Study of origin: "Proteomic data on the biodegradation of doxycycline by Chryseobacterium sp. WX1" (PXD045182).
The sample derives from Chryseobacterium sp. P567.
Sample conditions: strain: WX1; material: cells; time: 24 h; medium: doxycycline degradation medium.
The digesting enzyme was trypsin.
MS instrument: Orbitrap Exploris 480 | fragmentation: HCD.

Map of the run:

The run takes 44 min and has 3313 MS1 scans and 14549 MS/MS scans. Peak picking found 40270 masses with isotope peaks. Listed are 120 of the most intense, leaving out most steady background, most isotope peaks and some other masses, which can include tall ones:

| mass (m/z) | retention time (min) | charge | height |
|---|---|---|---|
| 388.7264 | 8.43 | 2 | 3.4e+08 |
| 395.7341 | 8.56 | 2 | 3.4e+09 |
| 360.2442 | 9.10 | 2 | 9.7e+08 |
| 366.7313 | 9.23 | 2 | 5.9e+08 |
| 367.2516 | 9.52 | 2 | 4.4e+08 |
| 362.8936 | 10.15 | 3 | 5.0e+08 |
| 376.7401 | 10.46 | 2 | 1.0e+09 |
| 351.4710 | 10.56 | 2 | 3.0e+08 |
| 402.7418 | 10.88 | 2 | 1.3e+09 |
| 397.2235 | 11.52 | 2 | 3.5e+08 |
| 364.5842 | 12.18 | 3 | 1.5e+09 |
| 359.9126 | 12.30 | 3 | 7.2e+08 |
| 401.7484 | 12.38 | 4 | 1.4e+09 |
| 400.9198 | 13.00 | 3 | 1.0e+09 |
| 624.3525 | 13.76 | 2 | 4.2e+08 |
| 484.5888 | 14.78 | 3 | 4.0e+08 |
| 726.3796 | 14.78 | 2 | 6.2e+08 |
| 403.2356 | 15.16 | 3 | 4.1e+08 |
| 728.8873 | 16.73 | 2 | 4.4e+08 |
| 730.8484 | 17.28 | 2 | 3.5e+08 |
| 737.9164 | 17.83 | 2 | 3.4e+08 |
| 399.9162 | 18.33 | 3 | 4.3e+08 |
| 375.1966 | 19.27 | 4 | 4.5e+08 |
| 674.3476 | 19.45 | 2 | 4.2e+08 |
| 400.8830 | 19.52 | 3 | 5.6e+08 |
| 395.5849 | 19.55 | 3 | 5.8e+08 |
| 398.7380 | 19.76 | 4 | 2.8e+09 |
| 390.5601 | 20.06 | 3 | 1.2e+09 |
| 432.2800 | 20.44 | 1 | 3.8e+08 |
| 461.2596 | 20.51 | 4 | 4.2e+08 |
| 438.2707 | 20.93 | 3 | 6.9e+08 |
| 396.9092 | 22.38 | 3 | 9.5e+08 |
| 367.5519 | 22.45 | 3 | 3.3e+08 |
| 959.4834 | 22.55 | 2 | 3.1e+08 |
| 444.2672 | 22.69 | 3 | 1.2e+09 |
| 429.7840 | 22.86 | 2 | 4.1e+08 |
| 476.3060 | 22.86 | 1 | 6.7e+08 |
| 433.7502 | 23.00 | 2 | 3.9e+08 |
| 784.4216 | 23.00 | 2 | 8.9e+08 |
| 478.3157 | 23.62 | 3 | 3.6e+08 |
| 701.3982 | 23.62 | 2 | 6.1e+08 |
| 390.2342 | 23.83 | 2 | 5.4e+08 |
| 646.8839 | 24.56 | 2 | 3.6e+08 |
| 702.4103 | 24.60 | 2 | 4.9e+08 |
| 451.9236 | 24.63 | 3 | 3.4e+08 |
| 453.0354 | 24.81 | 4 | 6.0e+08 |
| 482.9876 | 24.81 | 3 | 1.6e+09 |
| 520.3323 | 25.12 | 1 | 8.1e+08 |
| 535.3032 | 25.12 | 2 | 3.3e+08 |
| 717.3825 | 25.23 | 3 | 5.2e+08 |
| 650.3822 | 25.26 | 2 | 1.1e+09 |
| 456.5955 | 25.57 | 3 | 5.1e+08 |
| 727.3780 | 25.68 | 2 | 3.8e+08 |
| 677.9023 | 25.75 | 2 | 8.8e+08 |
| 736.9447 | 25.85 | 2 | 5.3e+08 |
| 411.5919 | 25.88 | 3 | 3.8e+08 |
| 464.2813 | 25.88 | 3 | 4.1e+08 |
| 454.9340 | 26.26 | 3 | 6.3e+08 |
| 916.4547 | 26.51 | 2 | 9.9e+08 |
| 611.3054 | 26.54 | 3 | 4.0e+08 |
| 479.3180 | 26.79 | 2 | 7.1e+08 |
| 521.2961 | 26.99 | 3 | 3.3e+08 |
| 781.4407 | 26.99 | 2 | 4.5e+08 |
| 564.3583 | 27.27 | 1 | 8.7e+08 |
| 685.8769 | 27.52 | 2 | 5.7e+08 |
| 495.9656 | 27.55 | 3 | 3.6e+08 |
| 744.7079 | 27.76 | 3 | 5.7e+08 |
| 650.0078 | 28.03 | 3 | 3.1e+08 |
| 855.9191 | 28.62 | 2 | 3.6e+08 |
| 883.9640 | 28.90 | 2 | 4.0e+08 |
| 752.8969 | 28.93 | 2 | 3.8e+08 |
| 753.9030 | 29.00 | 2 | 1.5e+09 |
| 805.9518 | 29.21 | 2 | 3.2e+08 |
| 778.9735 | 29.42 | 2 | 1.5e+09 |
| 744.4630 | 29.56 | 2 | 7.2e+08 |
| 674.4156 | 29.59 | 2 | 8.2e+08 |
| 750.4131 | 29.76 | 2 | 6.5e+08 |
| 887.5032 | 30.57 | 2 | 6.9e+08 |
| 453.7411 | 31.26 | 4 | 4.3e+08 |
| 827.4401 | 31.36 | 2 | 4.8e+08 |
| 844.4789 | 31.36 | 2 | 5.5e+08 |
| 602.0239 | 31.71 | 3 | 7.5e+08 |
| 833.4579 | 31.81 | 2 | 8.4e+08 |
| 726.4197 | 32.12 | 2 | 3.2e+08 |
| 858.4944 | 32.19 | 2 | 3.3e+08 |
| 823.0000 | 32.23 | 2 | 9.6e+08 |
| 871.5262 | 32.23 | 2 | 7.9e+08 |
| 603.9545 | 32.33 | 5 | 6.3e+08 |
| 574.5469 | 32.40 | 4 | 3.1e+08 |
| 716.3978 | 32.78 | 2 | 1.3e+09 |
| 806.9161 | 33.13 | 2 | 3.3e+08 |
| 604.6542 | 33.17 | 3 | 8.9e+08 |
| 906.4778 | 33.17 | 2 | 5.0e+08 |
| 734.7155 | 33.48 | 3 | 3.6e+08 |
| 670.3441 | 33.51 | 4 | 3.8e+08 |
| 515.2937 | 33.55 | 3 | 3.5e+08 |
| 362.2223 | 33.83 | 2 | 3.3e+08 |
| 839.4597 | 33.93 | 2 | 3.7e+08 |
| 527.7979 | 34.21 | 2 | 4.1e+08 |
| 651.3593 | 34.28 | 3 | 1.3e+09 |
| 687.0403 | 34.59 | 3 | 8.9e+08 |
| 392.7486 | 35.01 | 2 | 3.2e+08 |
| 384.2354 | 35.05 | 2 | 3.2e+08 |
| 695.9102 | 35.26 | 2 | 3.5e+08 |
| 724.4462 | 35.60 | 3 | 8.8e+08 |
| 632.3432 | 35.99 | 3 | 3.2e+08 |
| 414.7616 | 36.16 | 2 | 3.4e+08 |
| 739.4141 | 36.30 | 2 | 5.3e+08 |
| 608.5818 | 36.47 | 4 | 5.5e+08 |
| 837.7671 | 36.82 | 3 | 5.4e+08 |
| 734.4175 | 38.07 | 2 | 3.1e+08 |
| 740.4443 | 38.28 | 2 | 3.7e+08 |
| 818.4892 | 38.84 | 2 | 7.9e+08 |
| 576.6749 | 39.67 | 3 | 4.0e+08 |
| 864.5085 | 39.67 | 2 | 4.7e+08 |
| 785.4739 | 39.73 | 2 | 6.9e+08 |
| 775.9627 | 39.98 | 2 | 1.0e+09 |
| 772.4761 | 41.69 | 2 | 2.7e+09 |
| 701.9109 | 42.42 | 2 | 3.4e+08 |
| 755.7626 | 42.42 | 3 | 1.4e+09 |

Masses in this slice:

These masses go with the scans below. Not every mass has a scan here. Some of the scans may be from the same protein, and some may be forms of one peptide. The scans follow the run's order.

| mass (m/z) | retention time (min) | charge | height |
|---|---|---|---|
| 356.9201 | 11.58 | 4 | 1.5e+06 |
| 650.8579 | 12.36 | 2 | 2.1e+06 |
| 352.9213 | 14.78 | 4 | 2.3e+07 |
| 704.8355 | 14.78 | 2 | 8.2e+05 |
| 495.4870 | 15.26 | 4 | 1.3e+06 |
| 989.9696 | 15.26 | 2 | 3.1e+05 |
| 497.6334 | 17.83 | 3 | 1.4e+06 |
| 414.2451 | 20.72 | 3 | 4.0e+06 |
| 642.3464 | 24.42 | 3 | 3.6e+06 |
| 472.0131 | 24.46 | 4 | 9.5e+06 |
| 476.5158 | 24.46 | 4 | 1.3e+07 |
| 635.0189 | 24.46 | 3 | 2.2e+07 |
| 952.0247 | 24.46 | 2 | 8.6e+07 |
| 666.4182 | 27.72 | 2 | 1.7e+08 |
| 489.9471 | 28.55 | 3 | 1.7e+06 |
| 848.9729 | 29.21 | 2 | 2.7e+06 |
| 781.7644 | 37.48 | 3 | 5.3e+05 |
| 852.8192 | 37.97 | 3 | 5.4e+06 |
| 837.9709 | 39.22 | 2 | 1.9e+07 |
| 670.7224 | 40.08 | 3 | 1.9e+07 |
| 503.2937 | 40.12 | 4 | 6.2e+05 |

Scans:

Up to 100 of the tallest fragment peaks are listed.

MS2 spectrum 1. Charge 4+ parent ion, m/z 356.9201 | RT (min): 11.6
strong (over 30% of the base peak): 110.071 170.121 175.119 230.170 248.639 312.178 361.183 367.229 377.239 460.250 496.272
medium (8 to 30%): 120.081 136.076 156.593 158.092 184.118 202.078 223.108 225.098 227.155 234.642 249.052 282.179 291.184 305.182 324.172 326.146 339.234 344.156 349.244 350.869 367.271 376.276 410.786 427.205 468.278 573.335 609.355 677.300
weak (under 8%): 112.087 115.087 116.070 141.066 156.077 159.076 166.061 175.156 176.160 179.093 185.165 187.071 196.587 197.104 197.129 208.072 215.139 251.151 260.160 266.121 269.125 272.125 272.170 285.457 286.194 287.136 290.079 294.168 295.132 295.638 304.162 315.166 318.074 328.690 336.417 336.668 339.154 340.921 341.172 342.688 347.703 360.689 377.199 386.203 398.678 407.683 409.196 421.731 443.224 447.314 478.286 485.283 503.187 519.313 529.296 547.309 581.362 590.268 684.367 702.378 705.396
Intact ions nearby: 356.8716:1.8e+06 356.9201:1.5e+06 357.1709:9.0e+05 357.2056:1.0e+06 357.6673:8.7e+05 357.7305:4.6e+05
Candidate sequences:
* [+229.1629]-FM[+15.9949]SHSYDHR (0.98)
Fragment annotation: imm. H = 110.071, imm. R-NH3 = 112.087, imm. F = 120.081, imm. Y = 136.076, y(2)++ = 156.593, y(1)-NH3 = 158.092, y(1) = 175.119, tag ion = 230.170, y(6)+++ = 272.125, y(2)-H2O = 294.168, y(4)++ = 295.638, y(2) = 312.178, y(5)++ = 339.154, parent-CH4SO++++ = 340.921, parent-CH4SO++++ M+1 = 341.172, a(1) = 349.244, b(1) = 377.239, y(6)-H2O++ = 398.678, y(6)++ = 407.683, y(3)-H2O = 409.196, y(3) = 427.205, internal HSYD = 503.187, b(3)-CH4SO = 547.309, y(4) = 590.268, y(5) = 677.300, b(4)-CH4SO = 684.367

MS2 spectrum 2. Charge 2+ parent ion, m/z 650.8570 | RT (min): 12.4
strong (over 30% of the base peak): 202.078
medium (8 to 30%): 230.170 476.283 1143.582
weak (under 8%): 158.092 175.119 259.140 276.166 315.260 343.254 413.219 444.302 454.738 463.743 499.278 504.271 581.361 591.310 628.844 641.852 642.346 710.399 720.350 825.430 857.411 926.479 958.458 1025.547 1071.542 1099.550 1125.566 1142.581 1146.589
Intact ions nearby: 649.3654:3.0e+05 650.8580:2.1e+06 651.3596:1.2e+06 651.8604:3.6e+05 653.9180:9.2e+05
Candidate sequences:
* [+229.1629]-ITHEDTVTR (0.99)
Fragment annotation: y(1)-NH3 = 158.092, y(1) = 175.119, tag ion = 230.170, y(2)-NH3 = 259.140, y(2) = 276.166, a(1) = 315.260, b(1) = 343.254, b(5)++ = 413.219, b(2) = 444.302, b(6)-H2O++ = 454.738, b(6)++ = 463.743, y(4) = 476.283, b(7)-H2O++ = 504.271, b(3) = 581.361, y(5) = 591.310, parent-H2O++ = 641.852, parent-NH3++ = 642.346, b(4) = 710.399, y(6) = 720.350, b(5) = 825.430, y(7) = 857.411, b(6) = 926.479, y(8) = 958.458, b(7) = 1025.547

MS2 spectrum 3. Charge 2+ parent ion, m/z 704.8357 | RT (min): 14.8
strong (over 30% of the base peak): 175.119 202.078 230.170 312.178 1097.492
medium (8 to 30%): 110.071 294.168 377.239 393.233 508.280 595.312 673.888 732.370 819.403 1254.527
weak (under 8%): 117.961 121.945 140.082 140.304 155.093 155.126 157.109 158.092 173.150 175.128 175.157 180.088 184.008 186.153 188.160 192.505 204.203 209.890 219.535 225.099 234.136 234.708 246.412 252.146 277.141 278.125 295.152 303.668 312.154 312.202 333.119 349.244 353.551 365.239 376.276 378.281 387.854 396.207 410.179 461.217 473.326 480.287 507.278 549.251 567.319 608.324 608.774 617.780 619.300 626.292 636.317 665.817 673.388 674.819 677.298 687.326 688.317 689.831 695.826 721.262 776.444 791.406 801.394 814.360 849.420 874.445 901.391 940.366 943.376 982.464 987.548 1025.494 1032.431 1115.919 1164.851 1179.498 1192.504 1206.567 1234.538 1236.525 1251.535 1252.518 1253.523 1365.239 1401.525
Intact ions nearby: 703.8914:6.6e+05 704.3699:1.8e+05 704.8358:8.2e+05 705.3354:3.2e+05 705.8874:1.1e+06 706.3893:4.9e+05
Against scan 1, this peptide measures about 15.99 Da lighter. Recurring here: scan 1's b(1), y(1), y(2) and y(5).
Candidate sequences:
* [+229.1629]-FMSHSYDHR (0.99)
Fragment annotation: imm. H = 110.071, y(1)-H2O = 157.109, y(1)-NH3 = 158.092, y(1) = 175.119, internal SH = 225.099, tag ion = 230.170, y(2)-H2O = 294.168, y(2)-NH3 = 295.152, y(2) = 312.178, a(1) = 349.244, b(1) = 377.239, y(3)-NH3 = 410.179, a(2) = 480.287, b(2) = 508.280, b(7)++ = 549.251, a(3) = 567.319, b(3) = 595.312, b(8)-H2O++ = 608.774, b(8)++ = 617.780, y(5) = 677.298, parent-H2O++ = 695.826, b(4) = 732.370, a(5) = 791.406, b(5)-H2O = 801.394, y(6) = 814.360, b(5) = 819.403, y(7) = 901.391, b(6) = 982.464, y(8) = 1032.431, b(7) = 1097.492

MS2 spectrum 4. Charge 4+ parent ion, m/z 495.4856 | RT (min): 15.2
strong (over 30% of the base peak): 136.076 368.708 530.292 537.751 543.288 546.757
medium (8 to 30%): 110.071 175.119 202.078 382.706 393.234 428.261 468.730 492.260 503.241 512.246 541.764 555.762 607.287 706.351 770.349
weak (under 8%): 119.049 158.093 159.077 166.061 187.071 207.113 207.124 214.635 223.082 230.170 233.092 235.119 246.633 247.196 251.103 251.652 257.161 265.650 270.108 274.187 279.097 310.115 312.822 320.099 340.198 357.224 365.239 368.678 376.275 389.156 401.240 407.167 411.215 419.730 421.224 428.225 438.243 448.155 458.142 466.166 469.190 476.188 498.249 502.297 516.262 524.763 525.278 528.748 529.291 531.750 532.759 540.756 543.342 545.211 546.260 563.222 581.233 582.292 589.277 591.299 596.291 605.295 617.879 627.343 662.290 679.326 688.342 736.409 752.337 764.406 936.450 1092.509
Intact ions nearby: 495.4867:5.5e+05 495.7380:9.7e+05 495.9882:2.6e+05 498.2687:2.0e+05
Candidate sequences:
* [+229.1629]-YHPHGDSSVYDAM[+15.9949]VR (0.99)
Fragment annotation: imm. H = 110.071, imm. Y = 136.076, y(1)-NH3 = 158.093, internal DA-CO = 159.077, y(1) = 175.119, internal DA = 187.071, internal HP-CO = 207.124, y(4)-CH4SO++ = 214.635, tag ion = 230.170, internal HP = 235.119, y(4)++ = 246.633, internal YD-CO = 251.103, y(2)-NH3 = 257.161, b(2)++ = 265.650, y(2) = 274.187, internal YD = 279.097, internal HGD = 310.115, b(6)+++ = 312.822, y(3)-CH4SO = 357.224, a(1) = 365.239, b(4)++ = 382.706, b(1) = 393.234, internal PHGD = 407.167, b(5)++ = 411.215, y(3) = 421.224, y(4)-CH4SO = 428.261, b(6)++ = 468.730, y(4) = 492.260, a(2) = 502.297, b(7)-H2O++ = 503.241, b(7)++ = 512.246, b(2) = 530.292, y(5)-CH4SO = 543.288, b(8)-H2O++ = 546.757, b(8)++ = 555.762, internal PHGDSS = 581.233, y(5)-H2O = 589.277, b(9)-H2O++ = 596.291, b(9)++ = 605.295, y(5) = 607.287, b(3) = 627.343, y(6)-CH4SO = 706.351, a(4) = 736.409, y(6)-H2O = 752.337, b(4) = 764.406, y(6) = 770.349, b(6) = 936.450, b(8)-H2O = 1092.509

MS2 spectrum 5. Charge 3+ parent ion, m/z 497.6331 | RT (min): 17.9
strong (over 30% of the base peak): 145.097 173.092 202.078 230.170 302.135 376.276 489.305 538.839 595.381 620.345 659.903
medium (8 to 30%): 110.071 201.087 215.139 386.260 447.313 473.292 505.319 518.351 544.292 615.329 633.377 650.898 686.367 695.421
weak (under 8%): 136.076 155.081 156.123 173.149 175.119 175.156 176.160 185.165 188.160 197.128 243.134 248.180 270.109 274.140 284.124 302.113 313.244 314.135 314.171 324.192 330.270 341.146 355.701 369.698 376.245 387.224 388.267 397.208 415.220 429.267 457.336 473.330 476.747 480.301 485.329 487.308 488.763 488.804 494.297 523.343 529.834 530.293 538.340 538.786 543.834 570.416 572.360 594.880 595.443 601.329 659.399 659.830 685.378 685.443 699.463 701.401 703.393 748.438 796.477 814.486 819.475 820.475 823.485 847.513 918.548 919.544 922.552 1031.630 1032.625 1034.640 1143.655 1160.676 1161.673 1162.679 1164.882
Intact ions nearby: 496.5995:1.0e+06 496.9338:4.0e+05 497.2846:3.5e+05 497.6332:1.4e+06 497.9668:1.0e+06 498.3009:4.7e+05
Candidate sequences:
* TAELVK[+229.1629]DEK[+229.1629] (0.99)
Fragment annotation: a(2) = 145.097, b(2)-H2O = 155.081, b(2) = 173.092, internal AE = 201.087, internal EL-CO = 215.139, tag ion = 230.170, internal EL = 243.134, a(3) = 274.140, b(3)-H2O = 284.124, b(3) = 302.135, internal AEL = 314.171, y(1) = 376.276, a(4) = 387.224, b(4)-H2O = 397.208, b(4) = 415.220, internal VK[+229.1629] = 457.336, internal K[+229.1629]D = 473.292, y(4)-H2O++ = 480.301, y(2)-H2O = 487.308, y(4)++ = 489.305, y(2) = 505.319, y(5)-H2O++ = 529.834, y(5)++ = 538.839, internal LVK[+229.1629] = 570.416, internal VK[+229.1629]D = 572.360, y(6)++ = 595.381, y(3) = 620.345, y(7)-H2O++ = 650.898, y(7)++ = 659.903, internal LVK[+229.1629]D = 685.443, y(8)++ = 695.421, internal ELVK[+229.1629] = 699.463, internal VK[+229.1629]DE = 701.401

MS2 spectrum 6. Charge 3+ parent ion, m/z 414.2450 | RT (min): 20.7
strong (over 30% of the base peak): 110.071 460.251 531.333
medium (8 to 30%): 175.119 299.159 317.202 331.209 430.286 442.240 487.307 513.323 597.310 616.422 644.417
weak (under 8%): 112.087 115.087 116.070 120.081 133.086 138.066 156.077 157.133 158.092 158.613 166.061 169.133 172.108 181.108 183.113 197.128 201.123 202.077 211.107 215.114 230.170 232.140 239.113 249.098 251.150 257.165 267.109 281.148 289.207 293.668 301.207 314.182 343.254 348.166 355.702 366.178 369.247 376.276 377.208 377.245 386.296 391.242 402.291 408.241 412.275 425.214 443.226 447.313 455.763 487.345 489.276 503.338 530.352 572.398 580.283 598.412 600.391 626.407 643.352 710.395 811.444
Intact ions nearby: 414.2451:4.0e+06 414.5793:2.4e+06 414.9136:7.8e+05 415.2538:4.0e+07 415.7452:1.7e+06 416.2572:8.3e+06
Candidate sequences:
* [+229.1629]-SLTLHEVGR (0.99)
Fragment annotation: imm. H = 110.071, imm. R-NH3 = 112.087, y(1)-NH3 = 158.092, y(1) = 175.119, y(2)-NH3 = 215.114, tag ion = 230.170, y(2) = 232.140, internal HE-CO = 239.113, internal HE-H2O = 249.098, internal LH = 251.150, internal HE = 267.109, a(1) = 289.207, y(5)++ = 299.159, y(3)-NH3 = 314.182, b(1) = 317.202, y(3) = 331.209, internal HEV-H2O = 348.166, y(6)++ = 355.702, internal HEV = 366.178, b(5)++ = 391.242, a(2) = 402.291, parent-H2O+++ = 408.241, b(2)-H2O = 412.275, b(2) = 430.286, y(4)-H2O = 442.240, y(4)-NH3 = 443.226, b(6)++ = 455.763, y(4) = 460.251, a(3) = 503.338, b(3)-H2O = 513.323, b(3) = 531.333, y(5)-NH3 = 580.283, y(5) = 597.310, a(4) = 616.422, b(4)-H2O = 626.407, b(4) = 644.417, y(6) = 710.395, y(7) = 811.444

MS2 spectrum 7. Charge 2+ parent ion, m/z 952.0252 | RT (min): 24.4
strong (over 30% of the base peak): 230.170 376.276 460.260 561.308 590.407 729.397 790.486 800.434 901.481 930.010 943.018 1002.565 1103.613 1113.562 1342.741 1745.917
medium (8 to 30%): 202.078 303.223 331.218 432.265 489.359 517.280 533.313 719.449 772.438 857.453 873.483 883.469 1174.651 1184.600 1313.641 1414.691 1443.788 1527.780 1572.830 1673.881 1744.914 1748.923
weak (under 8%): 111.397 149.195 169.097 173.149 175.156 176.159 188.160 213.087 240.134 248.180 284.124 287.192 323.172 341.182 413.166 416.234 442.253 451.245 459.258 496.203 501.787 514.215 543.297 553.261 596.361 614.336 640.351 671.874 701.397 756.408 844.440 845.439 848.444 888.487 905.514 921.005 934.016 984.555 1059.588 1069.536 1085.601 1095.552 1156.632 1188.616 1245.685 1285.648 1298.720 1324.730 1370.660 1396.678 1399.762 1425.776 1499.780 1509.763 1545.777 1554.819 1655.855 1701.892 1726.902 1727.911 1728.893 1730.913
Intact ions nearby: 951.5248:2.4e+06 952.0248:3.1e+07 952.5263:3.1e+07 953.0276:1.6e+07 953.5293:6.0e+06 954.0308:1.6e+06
Candidate sequences:
* [+229.1629]-TETPAATPDAETLK[+229.1629] (0.99)
Fragment annotation: internal PA = 169.097, internal PD = 213.087, tag ion = 230.170, internal PAA = 240.134, internal PDA = 284.124, a(1) = 303.223, b(1) = 331.218, internal TPAA = 341.182, y(1) = 376.276, internal PDAE = 413.166, a(2) = 432.265, b(2)-H2O = 442.253, b(2) = 460.260, y(2) = 489.359, y(7)++ = 501.787, internal PDAET = 514.215, a(3) = 533.313, b(3)-H2O = 543.297, internal PAATPD = 553.261, b(3) = 561.308, y(3) = 590.407, b(4)-H2O = 640.351, y(11)++ = 671.874, y(4) = 719.449, b(5) = 729.397, a(6) = 772.438, y(5) = 790.486, b(6) = 800.434, a(7) = 873.483, b(7)-H2O = 883.469, y(6)-NH3 = 888.487, b(7) = 901.481, y(6) = 905.514, parent-H2O++ = 943.018, y(7)-H2O = 984.555, y(7) = 1002.565, y(8)-H2O = 1085.601, b(9)-H2O = 1095.552, y(8) = 1103.613, b(9) = 1113.562, y(9)-H2O = 1156.632, y(9) = 1174.651, b(10) = 1184.600, y(10) = 1245.685, a(11) = 1285.648, b(11) = 1313.641, y(11)-H2O = 1324.730, y(11) = 1342.741, b(12)-H2O = 1396.678, b(12) = 1414.691, y(12)-H2O = 1425.776, y(12) = 1443.788, a(13) = 1499.780, b(13)-H2O = 1509.763, b(13) = 1527.780, y(13)-H2O = 1554.819, y(13) = 1572.830

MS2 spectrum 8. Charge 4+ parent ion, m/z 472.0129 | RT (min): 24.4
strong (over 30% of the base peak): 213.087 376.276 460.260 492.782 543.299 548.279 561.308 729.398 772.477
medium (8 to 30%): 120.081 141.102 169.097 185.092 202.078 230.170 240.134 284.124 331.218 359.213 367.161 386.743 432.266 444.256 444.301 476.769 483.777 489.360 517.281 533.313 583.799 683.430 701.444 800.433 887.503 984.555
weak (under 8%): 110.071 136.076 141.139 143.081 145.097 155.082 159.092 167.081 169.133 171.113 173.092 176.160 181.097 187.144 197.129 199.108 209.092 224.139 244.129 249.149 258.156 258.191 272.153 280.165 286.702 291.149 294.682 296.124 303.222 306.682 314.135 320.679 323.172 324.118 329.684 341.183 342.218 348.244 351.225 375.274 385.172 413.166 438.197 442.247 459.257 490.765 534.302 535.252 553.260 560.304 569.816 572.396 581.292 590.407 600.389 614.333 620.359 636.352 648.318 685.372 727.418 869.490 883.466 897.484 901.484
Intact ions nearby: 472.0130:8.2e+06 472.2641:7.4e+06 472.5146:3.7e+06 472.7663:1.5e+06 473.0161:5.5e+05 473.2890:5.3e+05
Against scan 7, this peptide measures about 18.01 Da lighter. Shared peaks include scan 7's b(1), b(2), b(3), b(5), b(6), b(7), y(1) and y(2). Shifted by that mass: scan 7's y(3) to 572.396, y(4) to 701.444, y(5) to 772.477, y(6) to 887.503, y(7) to 984.555.
Candidate sequences:
* [+229.1629]-TETPAATPDAET[-18.0106]LK[+229.1629] (0.55)
* [+229.1629]-TETPAATPDAE[-18.0106]TLK[+229.1629] (0.30)
Positional isomers that this scan does not fully resolve.
Fragment annotation, assuming the first: internal PA-CO = 141.102, internal AA = 143.081, internal AT-CO = 145.097, internal AT-H2O = 155.082, internal PA = 169.097, internal T[-18.0106]L-CO = 169.133, internal TP-CO = 171.113, internal AT = 173.092, internal TP-H2O = 181.097, internal PD-CO = 185.092, internal T[-18.0106]L = 197.129, internal TP = 199.108, internal PD = 213.087, tag ion = 230.170, internal PAA = 240.134, internal AAT = 244.129, internal PDA = 284.124, y(3)++ = 286.702, internal TPD-H2O = 296.124, a(1) = 303.222, internal TPD = 314.135, b(1) = 331.218, internal TPAA = 341.183, y(4)-H2O++ = 342.218, y(4)++ = 351.225, y(1) = 376.276, internal ATPD = 385.172, y(5)++ = 386.743, internal PDAE = 413.166, a(2) = 432.266, b(2)-H2O = 442.247, y(6)++ = 444.256, b(2) = 460.260, y(7)-H2O++ = 483.777, y(2) = 489.360, y(7)++ = 492.782, a(3) = 533.313, y(8)-H2O++ = 534.302, internal PAATPD = 553.260, b(3) = 561.308, y(9)-H2O++ = 569.816, y(3) = 572.396, y(4)-H2O = 683.430, y(4) = 701.444, b(5) = 729.398, y(5) = 772.477, b(6) = 800.433, y(6)-H2O = 869.490, b(7)-H2O = 883.466, y(6) = 887.503, b(7) = 901.484, y(7) = 984.555

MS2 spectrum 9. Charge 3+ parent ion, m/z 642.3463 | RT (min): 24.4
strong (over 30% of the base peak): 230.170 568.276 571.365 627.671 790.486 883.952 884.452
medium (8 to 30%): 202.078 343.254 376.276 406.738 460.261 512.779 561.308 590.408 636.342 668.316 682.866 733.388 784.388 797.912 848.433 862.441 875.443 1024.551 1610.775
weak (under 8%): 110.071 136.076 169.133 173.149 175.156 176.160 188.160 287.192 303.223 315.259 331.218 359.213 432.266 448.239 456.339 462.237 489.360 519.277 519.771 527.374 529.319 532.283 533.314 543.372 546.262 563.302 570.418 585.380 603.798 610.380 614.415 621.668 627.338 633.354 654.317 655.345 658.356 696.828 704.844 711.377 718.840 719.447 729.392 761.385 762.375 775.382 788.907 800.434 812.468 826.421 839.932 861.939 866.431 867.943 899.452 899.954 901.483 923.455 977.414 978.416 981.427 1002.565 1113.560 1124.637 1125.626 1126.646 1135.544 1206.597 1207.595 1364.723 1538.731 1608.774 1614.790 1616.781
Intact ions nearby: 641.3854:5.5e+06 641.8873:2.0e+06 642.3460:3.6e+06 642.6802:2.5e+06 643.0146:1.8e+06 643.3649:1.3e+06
Compared with scan 7, this peptide measures about 21.98 Da heavier. Shared peaks include that scan's b(5), b(6), b(7), y(1), y(2), y(3), y(4) and y(5). Shifted by that mass, divided by the ion's charge: scan 7's b(9) to 1135.544, y(7) to 1024.551, y(7)++ to 512.779, y(11) to 1364.723, y(11)++ to 682.866.
Candidate sequences:
* [+229.1629]-TETPAATPDAETLK[+229.1629] with a sodium ion in place of a proton (+21.982 Da) (unlocalised) (0.90)
Fragment annotation: tag ion = 230.170, y(3)-NH3++ = 287.192, a(1) = 303.223, b(1) = 331.218, y(1) = 376.276, a(2) = 432.266, b(2) = 460.261, y(2) = 489.360, y(7)++ = 512.779, a(3) = 533.314, b(3) = 561.308, y(8)++ = 563.302, y(3) = 590.408, parent-H2O+++ = 636.342, b(4) = 658.356, y(11)++ = 682.866, y(4) = 719.447, b(5) = 729.392, y(12)++ = 733.388, y(13)-H2O++ = 788.907, y(5) = 790.486, y(13)++ = 797.912, b(6) = 800.434, b(7) = 901.483, y(7) = 1024.551, b(9) = 1135.544, y(11) = 1364.723

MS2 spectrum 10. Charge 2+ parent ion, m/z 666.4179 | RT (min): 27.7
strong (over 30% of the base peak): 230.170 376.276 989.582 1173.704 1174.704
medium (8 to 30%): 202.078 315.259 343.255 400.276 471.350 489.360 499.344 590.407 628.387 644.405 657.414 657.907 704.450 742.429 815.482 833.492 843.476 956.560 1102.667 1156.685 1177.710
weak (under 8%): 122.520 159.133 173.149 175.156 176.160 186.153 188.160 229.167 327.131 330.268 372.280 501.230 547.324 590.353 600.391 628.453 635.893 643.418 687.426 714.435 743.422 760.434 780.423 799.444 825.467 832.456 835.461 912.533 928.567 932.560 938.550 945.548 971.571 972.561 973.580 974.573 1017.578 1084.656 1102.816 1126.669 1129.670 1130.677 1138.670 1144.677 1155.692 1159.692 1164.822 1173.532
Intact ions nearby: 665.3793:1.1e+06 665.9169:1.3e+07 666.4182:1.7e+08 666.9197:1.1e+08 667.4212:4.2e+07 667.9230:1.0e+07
Candidate sequences:
* [+229.1629]-LGVENTIK[+229.1629] (0.99)
Fragment annotation: tag ion = 230.170, a(1) = 315.259, b(1) = 343.255, a(2) = 372.280, y(1) = 376.276, b(2) = 400.276, a(3) = 471.350, y(2) = 489.360, b(3) = 499.344, y(3) = 590.407, a(4) = 600.391, b(4) = 628.387, parent-H2O++ = 657.414, parent-NH3++ = 657.907, y(4)-NH3 = 687.426, y(4) = 704.450, a(5) = 714.435, b(5) = 742.429, y(5)-H2O = 815.482, b(6)-H2O = 825.467, y(5) = 833.492, b(6) = 843.476, a(7) = 928.567, y(6) = 932.560, b(7)-H2O = 938.550, b(7) = 956.560, y(7)-H2O = 971.571, y(7)-NH3 = 972.561, y(7) = 989.582

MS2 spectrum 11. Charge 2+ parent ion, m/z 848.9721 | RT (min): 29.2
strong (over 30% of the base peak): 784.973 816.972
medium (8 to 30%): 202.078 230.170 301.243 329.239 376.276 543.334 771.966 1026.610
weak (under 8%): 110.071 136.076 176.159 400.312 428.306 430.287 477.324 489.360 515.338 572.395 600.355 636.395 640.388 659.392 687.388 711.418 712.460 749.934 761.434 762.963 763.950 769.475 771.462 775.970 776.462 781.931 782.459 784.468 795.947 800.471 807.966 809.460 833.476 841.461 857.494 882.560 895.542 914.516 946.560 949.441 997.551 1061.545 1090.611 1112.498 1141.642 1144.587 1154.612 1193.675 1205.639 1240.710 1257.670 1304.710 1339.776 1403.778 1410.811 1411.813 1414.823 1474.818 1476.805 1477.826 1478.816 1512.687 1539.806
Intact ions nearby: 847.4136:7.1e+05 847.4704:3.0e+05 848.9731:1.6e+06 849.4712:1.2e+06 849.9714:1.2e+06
Candidate sequences:
* [+229.1629]-VVDGSLGGM[+15.9949]M[+15.9949]LK[+229.1629] (0.99)
Fragment annotation: tag ion = 230.170, a(1) = 301.243, b(1) = 329.239, y(1) = 376.276, a(2) = 400.312, b(2) = 428.306, y(2) = 489.360, a(3) = 515.338, b(3) = 543.334, y(3)-CH4SO = 572.395, b(4) = 600.355, y(3) = 636.395, a(5) = 659.392, b(5) = 687.388, b(6)-H2O = 782.459, b(6) = 800.471, parent-CH4SO++ = 816.972, y(6)-CH4SO = 833.476, b(7) = 857.494, b(8) = 914.516, y(7)-CH4SO = 946.560, b(9)-CH4SO = 997.551, b(9) = 1061.545, y(9)-CH4SO = 1090.611, b(10)-CH4SO = 1144.587, y(9) = 1154.612, y(10)-CH4SO = 1205.639, b(11)-CH4SO = 1257.670, y(11)-CH4SO = 1304.710

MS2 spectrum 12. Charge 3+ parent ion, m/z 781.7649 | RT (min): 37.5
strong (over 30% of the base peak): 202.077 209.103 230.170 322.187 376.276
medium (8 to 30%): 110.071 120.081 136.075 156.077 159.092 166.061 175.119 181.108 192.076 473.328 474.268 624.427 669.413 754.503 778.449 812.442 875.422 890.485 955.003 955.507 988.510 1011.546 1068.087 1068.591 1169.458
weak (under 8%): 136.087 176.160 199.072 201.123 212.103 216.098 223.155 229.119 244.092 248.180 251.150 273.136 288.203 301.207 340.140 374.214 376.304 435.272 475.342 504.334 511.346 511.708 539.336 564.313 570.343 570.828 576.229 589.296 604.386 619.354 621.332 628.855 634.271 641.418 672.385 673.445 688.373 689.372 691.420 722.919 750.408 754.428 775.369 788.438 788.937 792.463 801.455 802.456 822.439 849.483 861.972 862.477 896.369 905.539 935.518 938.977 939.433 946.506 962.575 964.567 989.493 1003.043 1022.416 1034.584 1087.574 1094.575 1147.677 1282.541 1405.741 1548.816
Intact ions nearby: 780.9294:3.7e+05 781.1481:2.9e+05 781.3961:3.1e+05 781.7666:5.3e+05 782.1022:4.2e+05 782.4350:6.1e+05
Candidate sequences:
* AHILEGFMK[+229.1629]VIGTQDALDR (0.90)
Fragment annotation: imm. H = 110.071, imm. F = 120.081, y(1) = 175.119, a(2) = 181.108, b(2) = 209.103, tag ion = 230.170, b(3) = 322.187, b(4) = 435.272, y(4) = 474.268, b(5) = 564.313, y(5) = 589.296, b(6) = 621.332, b(9)++ = 628.855, y(11)++ = 722.919, y(12)++ = 788.438, y(12)++ M+1 = 788.937, y(13)++ = 861.972, y(13)++ M+1 = 862.477, y(8) = 875.422, y(14)++ = 890.485, y(15)++ = 955.003, y(15)++ M+1 = 955.507, y(9) = 988.510, y(16)-NH3++ = 1003.043, y(16)++ = 1011.546, y(17)++ = 1068.087, y(17)++ M+1 = 1068.591, y(10) = 1087.574

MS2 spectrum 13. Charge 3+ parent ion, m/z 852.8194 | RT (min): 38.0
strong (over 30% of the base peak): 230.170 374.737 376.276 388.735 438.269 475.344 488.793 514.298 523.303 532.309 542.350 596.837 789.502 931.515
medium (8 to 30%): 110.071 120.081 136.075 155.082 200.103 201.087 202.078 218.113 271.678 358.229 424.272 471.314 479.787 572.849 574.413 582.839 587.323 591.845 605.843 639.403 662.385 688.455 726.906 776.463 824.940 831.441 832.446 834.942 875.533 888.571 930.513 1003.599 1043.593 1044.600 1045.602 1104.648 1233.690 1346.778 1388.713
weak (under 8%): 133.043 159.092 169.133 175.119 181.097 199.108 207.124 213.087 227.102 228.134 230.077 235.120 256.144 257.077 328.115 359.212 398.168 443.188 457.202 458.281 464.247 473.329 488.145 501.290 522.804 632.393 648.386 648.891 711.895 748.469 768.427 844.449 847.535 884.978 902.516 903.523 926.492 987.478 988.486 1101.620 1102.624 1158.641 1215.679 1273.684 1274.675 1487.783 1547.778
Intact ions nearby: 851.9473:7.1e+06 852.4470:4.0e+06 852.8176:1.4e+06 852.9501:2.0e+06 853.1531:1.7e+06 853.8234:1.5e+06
Candidate sequences:
* [+229.1629]-QIAPHVTSFIETDVTNVVK[+229.1629] (0.99)
Fragment annotation: imm. H = 110.071, imm. F = 120.081, internal PH-CO = 207.124, tag ion = 230.170, internal PH = 235.120, b(1) = 358.229, y(1) = 376.276, b(5)++ = 388.735, b(6)++ = 438.269, b(2) = 471.314, y(2) = 475.344, b(7)-H2O++ = 479.787, b(7)++ = 488.793, b(8)-H2O++ = 523.303, b(8)++ = 532.309, b(3) = 542.350, y(3) = 574.413, b(9)-H2O++ = 596.837, b(9)++ = 605.843, b(4) = 639.403, b(10)++ = 662.385, y(4) = 688.455, b(11)++ = 726.906, a(5) = 748.469, b(12)-H2O++ = 768.427, b(5) = 776.463, y(5) = 789.502, b(13)++ = 834.942, a(6) = 847.535, b(6) = 875.533, y(6) = 888.571, b(15)-NH3++ = 926.492, y(7) = 1003.599, b(8)-H2O = 1045.602, y(8) = 1104.648, y(9)-H2O = 1215.679, y(9) = 1233.690, y(10) = 1346.778

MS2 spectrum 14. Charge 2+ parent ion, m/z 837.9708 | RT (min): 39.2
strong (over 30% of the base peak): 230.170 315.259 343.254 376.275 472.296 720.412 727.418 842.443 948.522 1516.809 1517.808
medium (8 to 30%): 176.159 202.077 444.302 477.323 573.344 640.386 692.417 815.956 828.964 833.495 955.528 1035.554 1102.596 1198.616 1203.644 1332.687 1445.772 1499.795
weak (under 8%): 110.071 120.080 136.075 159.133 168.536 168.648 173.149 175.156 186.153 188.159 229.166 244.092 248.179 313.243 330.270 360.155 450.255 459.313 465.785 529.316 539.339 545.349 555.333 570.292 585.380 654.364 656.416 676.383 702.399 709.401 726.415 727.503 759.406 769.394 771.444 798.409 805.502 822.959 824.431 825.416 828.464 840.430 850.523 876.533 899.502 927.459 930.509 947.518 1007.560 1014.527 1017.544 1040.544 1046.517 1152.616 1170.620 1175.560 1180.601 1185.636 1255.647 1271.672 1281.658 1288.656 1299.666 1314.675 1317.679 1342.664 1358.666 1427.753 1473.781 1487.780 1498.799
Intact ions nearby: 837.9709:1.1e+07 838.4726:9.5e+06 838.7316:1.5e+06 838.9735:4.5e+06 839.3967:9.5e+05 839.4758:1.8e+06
Candidate sequences:
* [+229.1629]-IETFIDSYTK[+229.1629] (0.99)
Fragment annotation: imm. F = 120.080, imm. Y = 136.075, tag ion = 230.170, a(1) = 315.259, b(1) = 343.254, y(1) = 376.275, a(2) = 444.302, y(2)-H2O = 459.313, b(2) = 472.296, y(2) = 477.323, a(3) = 545.349, b(3)-H2O = 555.333, b(3) = 573.344, y(3) = 640.386, a(4) = 692.417, b(4)-H2O = 702.399, y(4)-H2O = 709.401, b(4) = 720.412, y(4) = 727.418, a(5) = 805.502, y(5)-H2O = 824.431, y(5)-NH3 = 825.416, parent-H2O++ = 828.964, b(5) = 833.495, y(5) = 842.443, b(6)-H2O = 930.509, b(6) = 948.522, y(6) = 955.528, a(7) = 1007.560, b(7)-H2O = 1017.544, b(7) = 1035.554, y(7) = 1102.596, a(8) = 1170.620, b(8)-H2O = 1180.601, y(8)-H2O = 1185.636, b(8) = 1198.616, y(8) = 1203.644, a(9) = 1271.672, b(9)-H2O = 1281.658, b(9) = 1299.666, y(9)-H2O = 1314.675, y(9) = 1332.687

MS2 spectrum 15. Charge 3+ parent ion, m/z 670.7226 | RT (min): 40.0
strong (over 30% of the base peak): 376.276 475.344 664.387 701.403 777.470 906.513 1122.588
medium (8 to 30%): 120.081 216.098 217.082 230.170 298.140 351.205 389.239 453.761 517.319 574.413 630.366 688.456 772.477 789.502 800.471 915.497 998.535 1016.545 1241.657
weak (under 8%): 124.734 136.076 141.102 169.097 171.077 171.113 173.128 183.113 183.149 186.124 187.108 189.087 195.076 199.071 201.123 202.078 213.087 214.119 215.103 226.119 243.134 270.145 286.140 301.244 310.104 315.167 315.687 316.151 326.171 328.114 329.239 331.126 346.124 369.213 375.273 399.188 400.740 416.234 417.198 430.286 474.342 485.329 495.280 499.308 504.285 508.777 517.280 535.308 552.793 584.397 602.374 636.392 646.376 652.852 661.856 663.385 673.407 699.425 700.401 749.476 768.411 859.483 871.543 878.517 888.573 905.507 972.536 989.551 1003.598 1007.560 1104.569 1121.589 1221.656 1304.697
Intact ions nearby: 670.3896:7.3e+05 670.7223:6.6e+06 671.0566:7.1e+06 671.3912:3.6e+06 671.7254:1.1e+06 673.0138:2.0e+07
Relative to scan 13, the neutral mass is about 546.29 Da lighter. Recurring here: that scan's y(1), y(2), y(3), y(4), y(5), y(6) and y(7). Moved by the same mass: that scan's b(6) to 329.239 (b(1) here).
Candidate sequences:
* [+229.1629]-VTSFIETDVTNVVK[+229.1629] (0.99)
Fragment annotation: imm. F = 120.081, internal TS-H2O = 171.077, internal VT-CO = 173.128, internal VT-H2O = 183.113, internal NV-CO = 186.124, internal DV-CO = 187.108, internal TS = 189.087, internal TD-H2O = 199.071, internal VT = 201.123, internal NV = 214.119, internal DV = 215.103, internal TN = 216.098, internal TD = 217.082, tag ion = 230.170, internal IE = 243.134, internal TDV-H2O = 298.140, a(1) = 301.244, internal VTN = 315.167, internal TDV = 316.151, internal ETD-H2O = 328.114, b(1) = 329.239, internal ETD = 346.124, y(1) = 376.276, internal TDVT = 417.198, b(2) = 430.286, y(2) = 475.344, b(3)-H2O = 499.308, b(3) = 517.319, y(3) = 574.413, a(4) = 636.392, b(4)-H2O = 646.376, b(4) = 664.387, y(4) = 688.456, a(5) = 749.476, y(5)-NH3 = 772.477, b(5) = 777.470, y(5) = 789.502, y(6)-NH3 = 871.543, a(6) = 878.517, y(6) = 888.573, b(6) = 906.513, b(7)-H2O = 989.551, y(7) = 1003.598, b(7) = 1007.560, b(8)-H2O = 1104.569, b(8) = 1122.588, b(9) = 1221.656, b(10)-H2O = 1304.697

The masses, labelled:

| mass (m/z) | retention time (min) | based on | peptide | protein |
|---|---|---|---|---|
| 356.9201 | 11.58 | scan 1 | [+229.1629]-FM[+15.9949]SHSYDHR | Dihydrolipoamide acetyltransferase component of pyruvate dehydrogenase complex (A0AAD0YYC0) |
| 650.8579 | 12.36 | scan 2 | [+229.1629]-ITHEDTVTR | NifU family protein (A0A0N1KRZ3) |
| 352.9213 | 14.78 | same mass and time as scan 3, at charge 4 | [+229.1629]-FMSHSYDHR | Dihydrolipoamide acetyltransferase component of pyruvate dehydrogenase complex (A0AAD0YYC0) |
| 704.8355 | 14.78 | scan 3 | [+229.1629]-FMSHSYDHR | Dihydrolipoamide acetyltransferase component of pyruvate dehydrogenase complex (A0AAD0YYC0) |
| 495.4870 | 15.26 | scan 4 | [+229.1629]-YHPHGDSSVYDAM[+15.9949]VR | gyrA |
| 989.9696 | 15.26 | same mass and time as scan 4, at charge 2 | [+229.1629]-YHPHGDSSVYDAM[+15.9949]VR | gyrA |
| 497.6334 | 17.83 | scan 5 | TAELVK[+229.1629]DEK[+229.1629] | gyrA |
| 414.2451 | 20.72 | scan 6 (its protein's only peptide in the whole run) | [+229.1629]-SLTLHEVGR | NAD-dependent epimerase/dehydratase family protein (A0AAD1DVE0) (rests on one peptide) |
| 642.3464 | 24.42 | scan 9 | [+229.1629]-TETPAATPDAETLK[+229.1629] plus a sodium ion in place of a proton (+21.982 Da), site not determined | Dihydrolipoamide acetyltransferase component of pyruvate dehydrogenase complex (A0AAD0YYC0) |
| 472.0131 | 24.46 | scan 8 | [+229.1629]-TETPAATPDAET[-18.0106]LK[+229.1629] (site uncertain) | Dihydrolipoamide acetyltransferase component of pyruvate dehydrogenase complex (A0AAD0YYC0) |
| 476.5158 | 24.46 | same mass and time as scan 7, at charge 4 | [+229.1629]-TETPAATPDAETLK[+229.1629] | Dihydrolipoamide acetyltransferase component of pyruvate dehydrogenase complex (A0AAD0YYC0) |
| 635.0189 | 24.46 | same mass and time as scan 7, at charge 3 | [+229.1629]-TETPAATPDAETLK[+229.1629] | Dihydrolipoamide acetyltransferase component of pyruvate dehydrogenase complex (A0AAD0YYC0) |
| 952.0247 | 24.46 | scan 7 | [+229.1629]-TETPAATPDAETLK[+229.1629] | Dihydrolipoamide acetyltransferase component of pyruvate dehydrogenase complex (A0AAD0YYC0) |
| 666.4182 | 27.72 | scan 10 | [+229.1629]-LGVENTIK[+229.1629] | NifU family protein (A0A0N1KRZ3) |
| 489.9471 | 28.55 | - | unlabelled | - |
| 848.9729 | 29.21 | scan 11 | [+229.1629]-VVDGSLGGM[+15.9949]M[+15.9949]LK[+229.1629] | Dihydrolipoamide acetyltransferase component of pyruvate dehydrogenase complex (A0AAD0YYC0) |
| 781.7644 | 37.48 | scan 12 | AHILEGFMK[+229.1629]VIGTQDALDR | gyrA |
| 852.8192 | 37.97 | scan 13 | [+229.1629]-QIAPHVTSFIETDVTNVVK[+229.1629] | Dihydrolipoamide acetyltransferase component of pyruvate dehydrogenase complex (A0AAD0YYC0) |
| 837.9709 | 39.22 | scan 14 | [+229.1629]-IETFIDSYTK[+229.1629] | a variant or close relative of DNA mismatch repair protein MutS (A0A411DIY9) |
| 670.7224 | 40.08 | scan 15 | [+229.1629]-VTSFIETDVTNVVK[+229.1629] | Dihydrolipoamide acetyltransferase component of pyruvate dehydrogenase complex (A0AAD0YYC0) |
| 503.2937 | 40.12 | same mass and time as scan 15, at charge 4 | [+229.1629]-VTSFIETDVTNVVK[+229.1629] | Dihydrolipoamide acetyltransferase component of pyruvate dehydrogenase complex (A0AAD0YYC0) |

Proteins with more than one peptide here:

- Scans 1, 3, 7, 8, 9, 11, 13 and 15: 5 peptides of Dihydrolipoamide acetyltransferase component of pyruvate dehydrogenase complex (EG352_04380, A0AAD0YYC0, Chryseobacterium indologenes). These scans cover residues 91-104, 223-241 and 400-420 of its 435 residues.
- Scans 2 and 10: 2 peptides of NifU family protein (AOB46_17675, A0A0N1KRZ3, Chryseobacterium indologenes). These scans cover residues 5-13 and 62-69 of its 82 residues.
- Scans 4, 5 and 12: 3 peptides of DNA gyrase subunit A (gyrA, A0A411DIH4, Chryseobacterium indologenes). These scans cover residues 77-91, 275-283 and 375-393 of its 864 residues.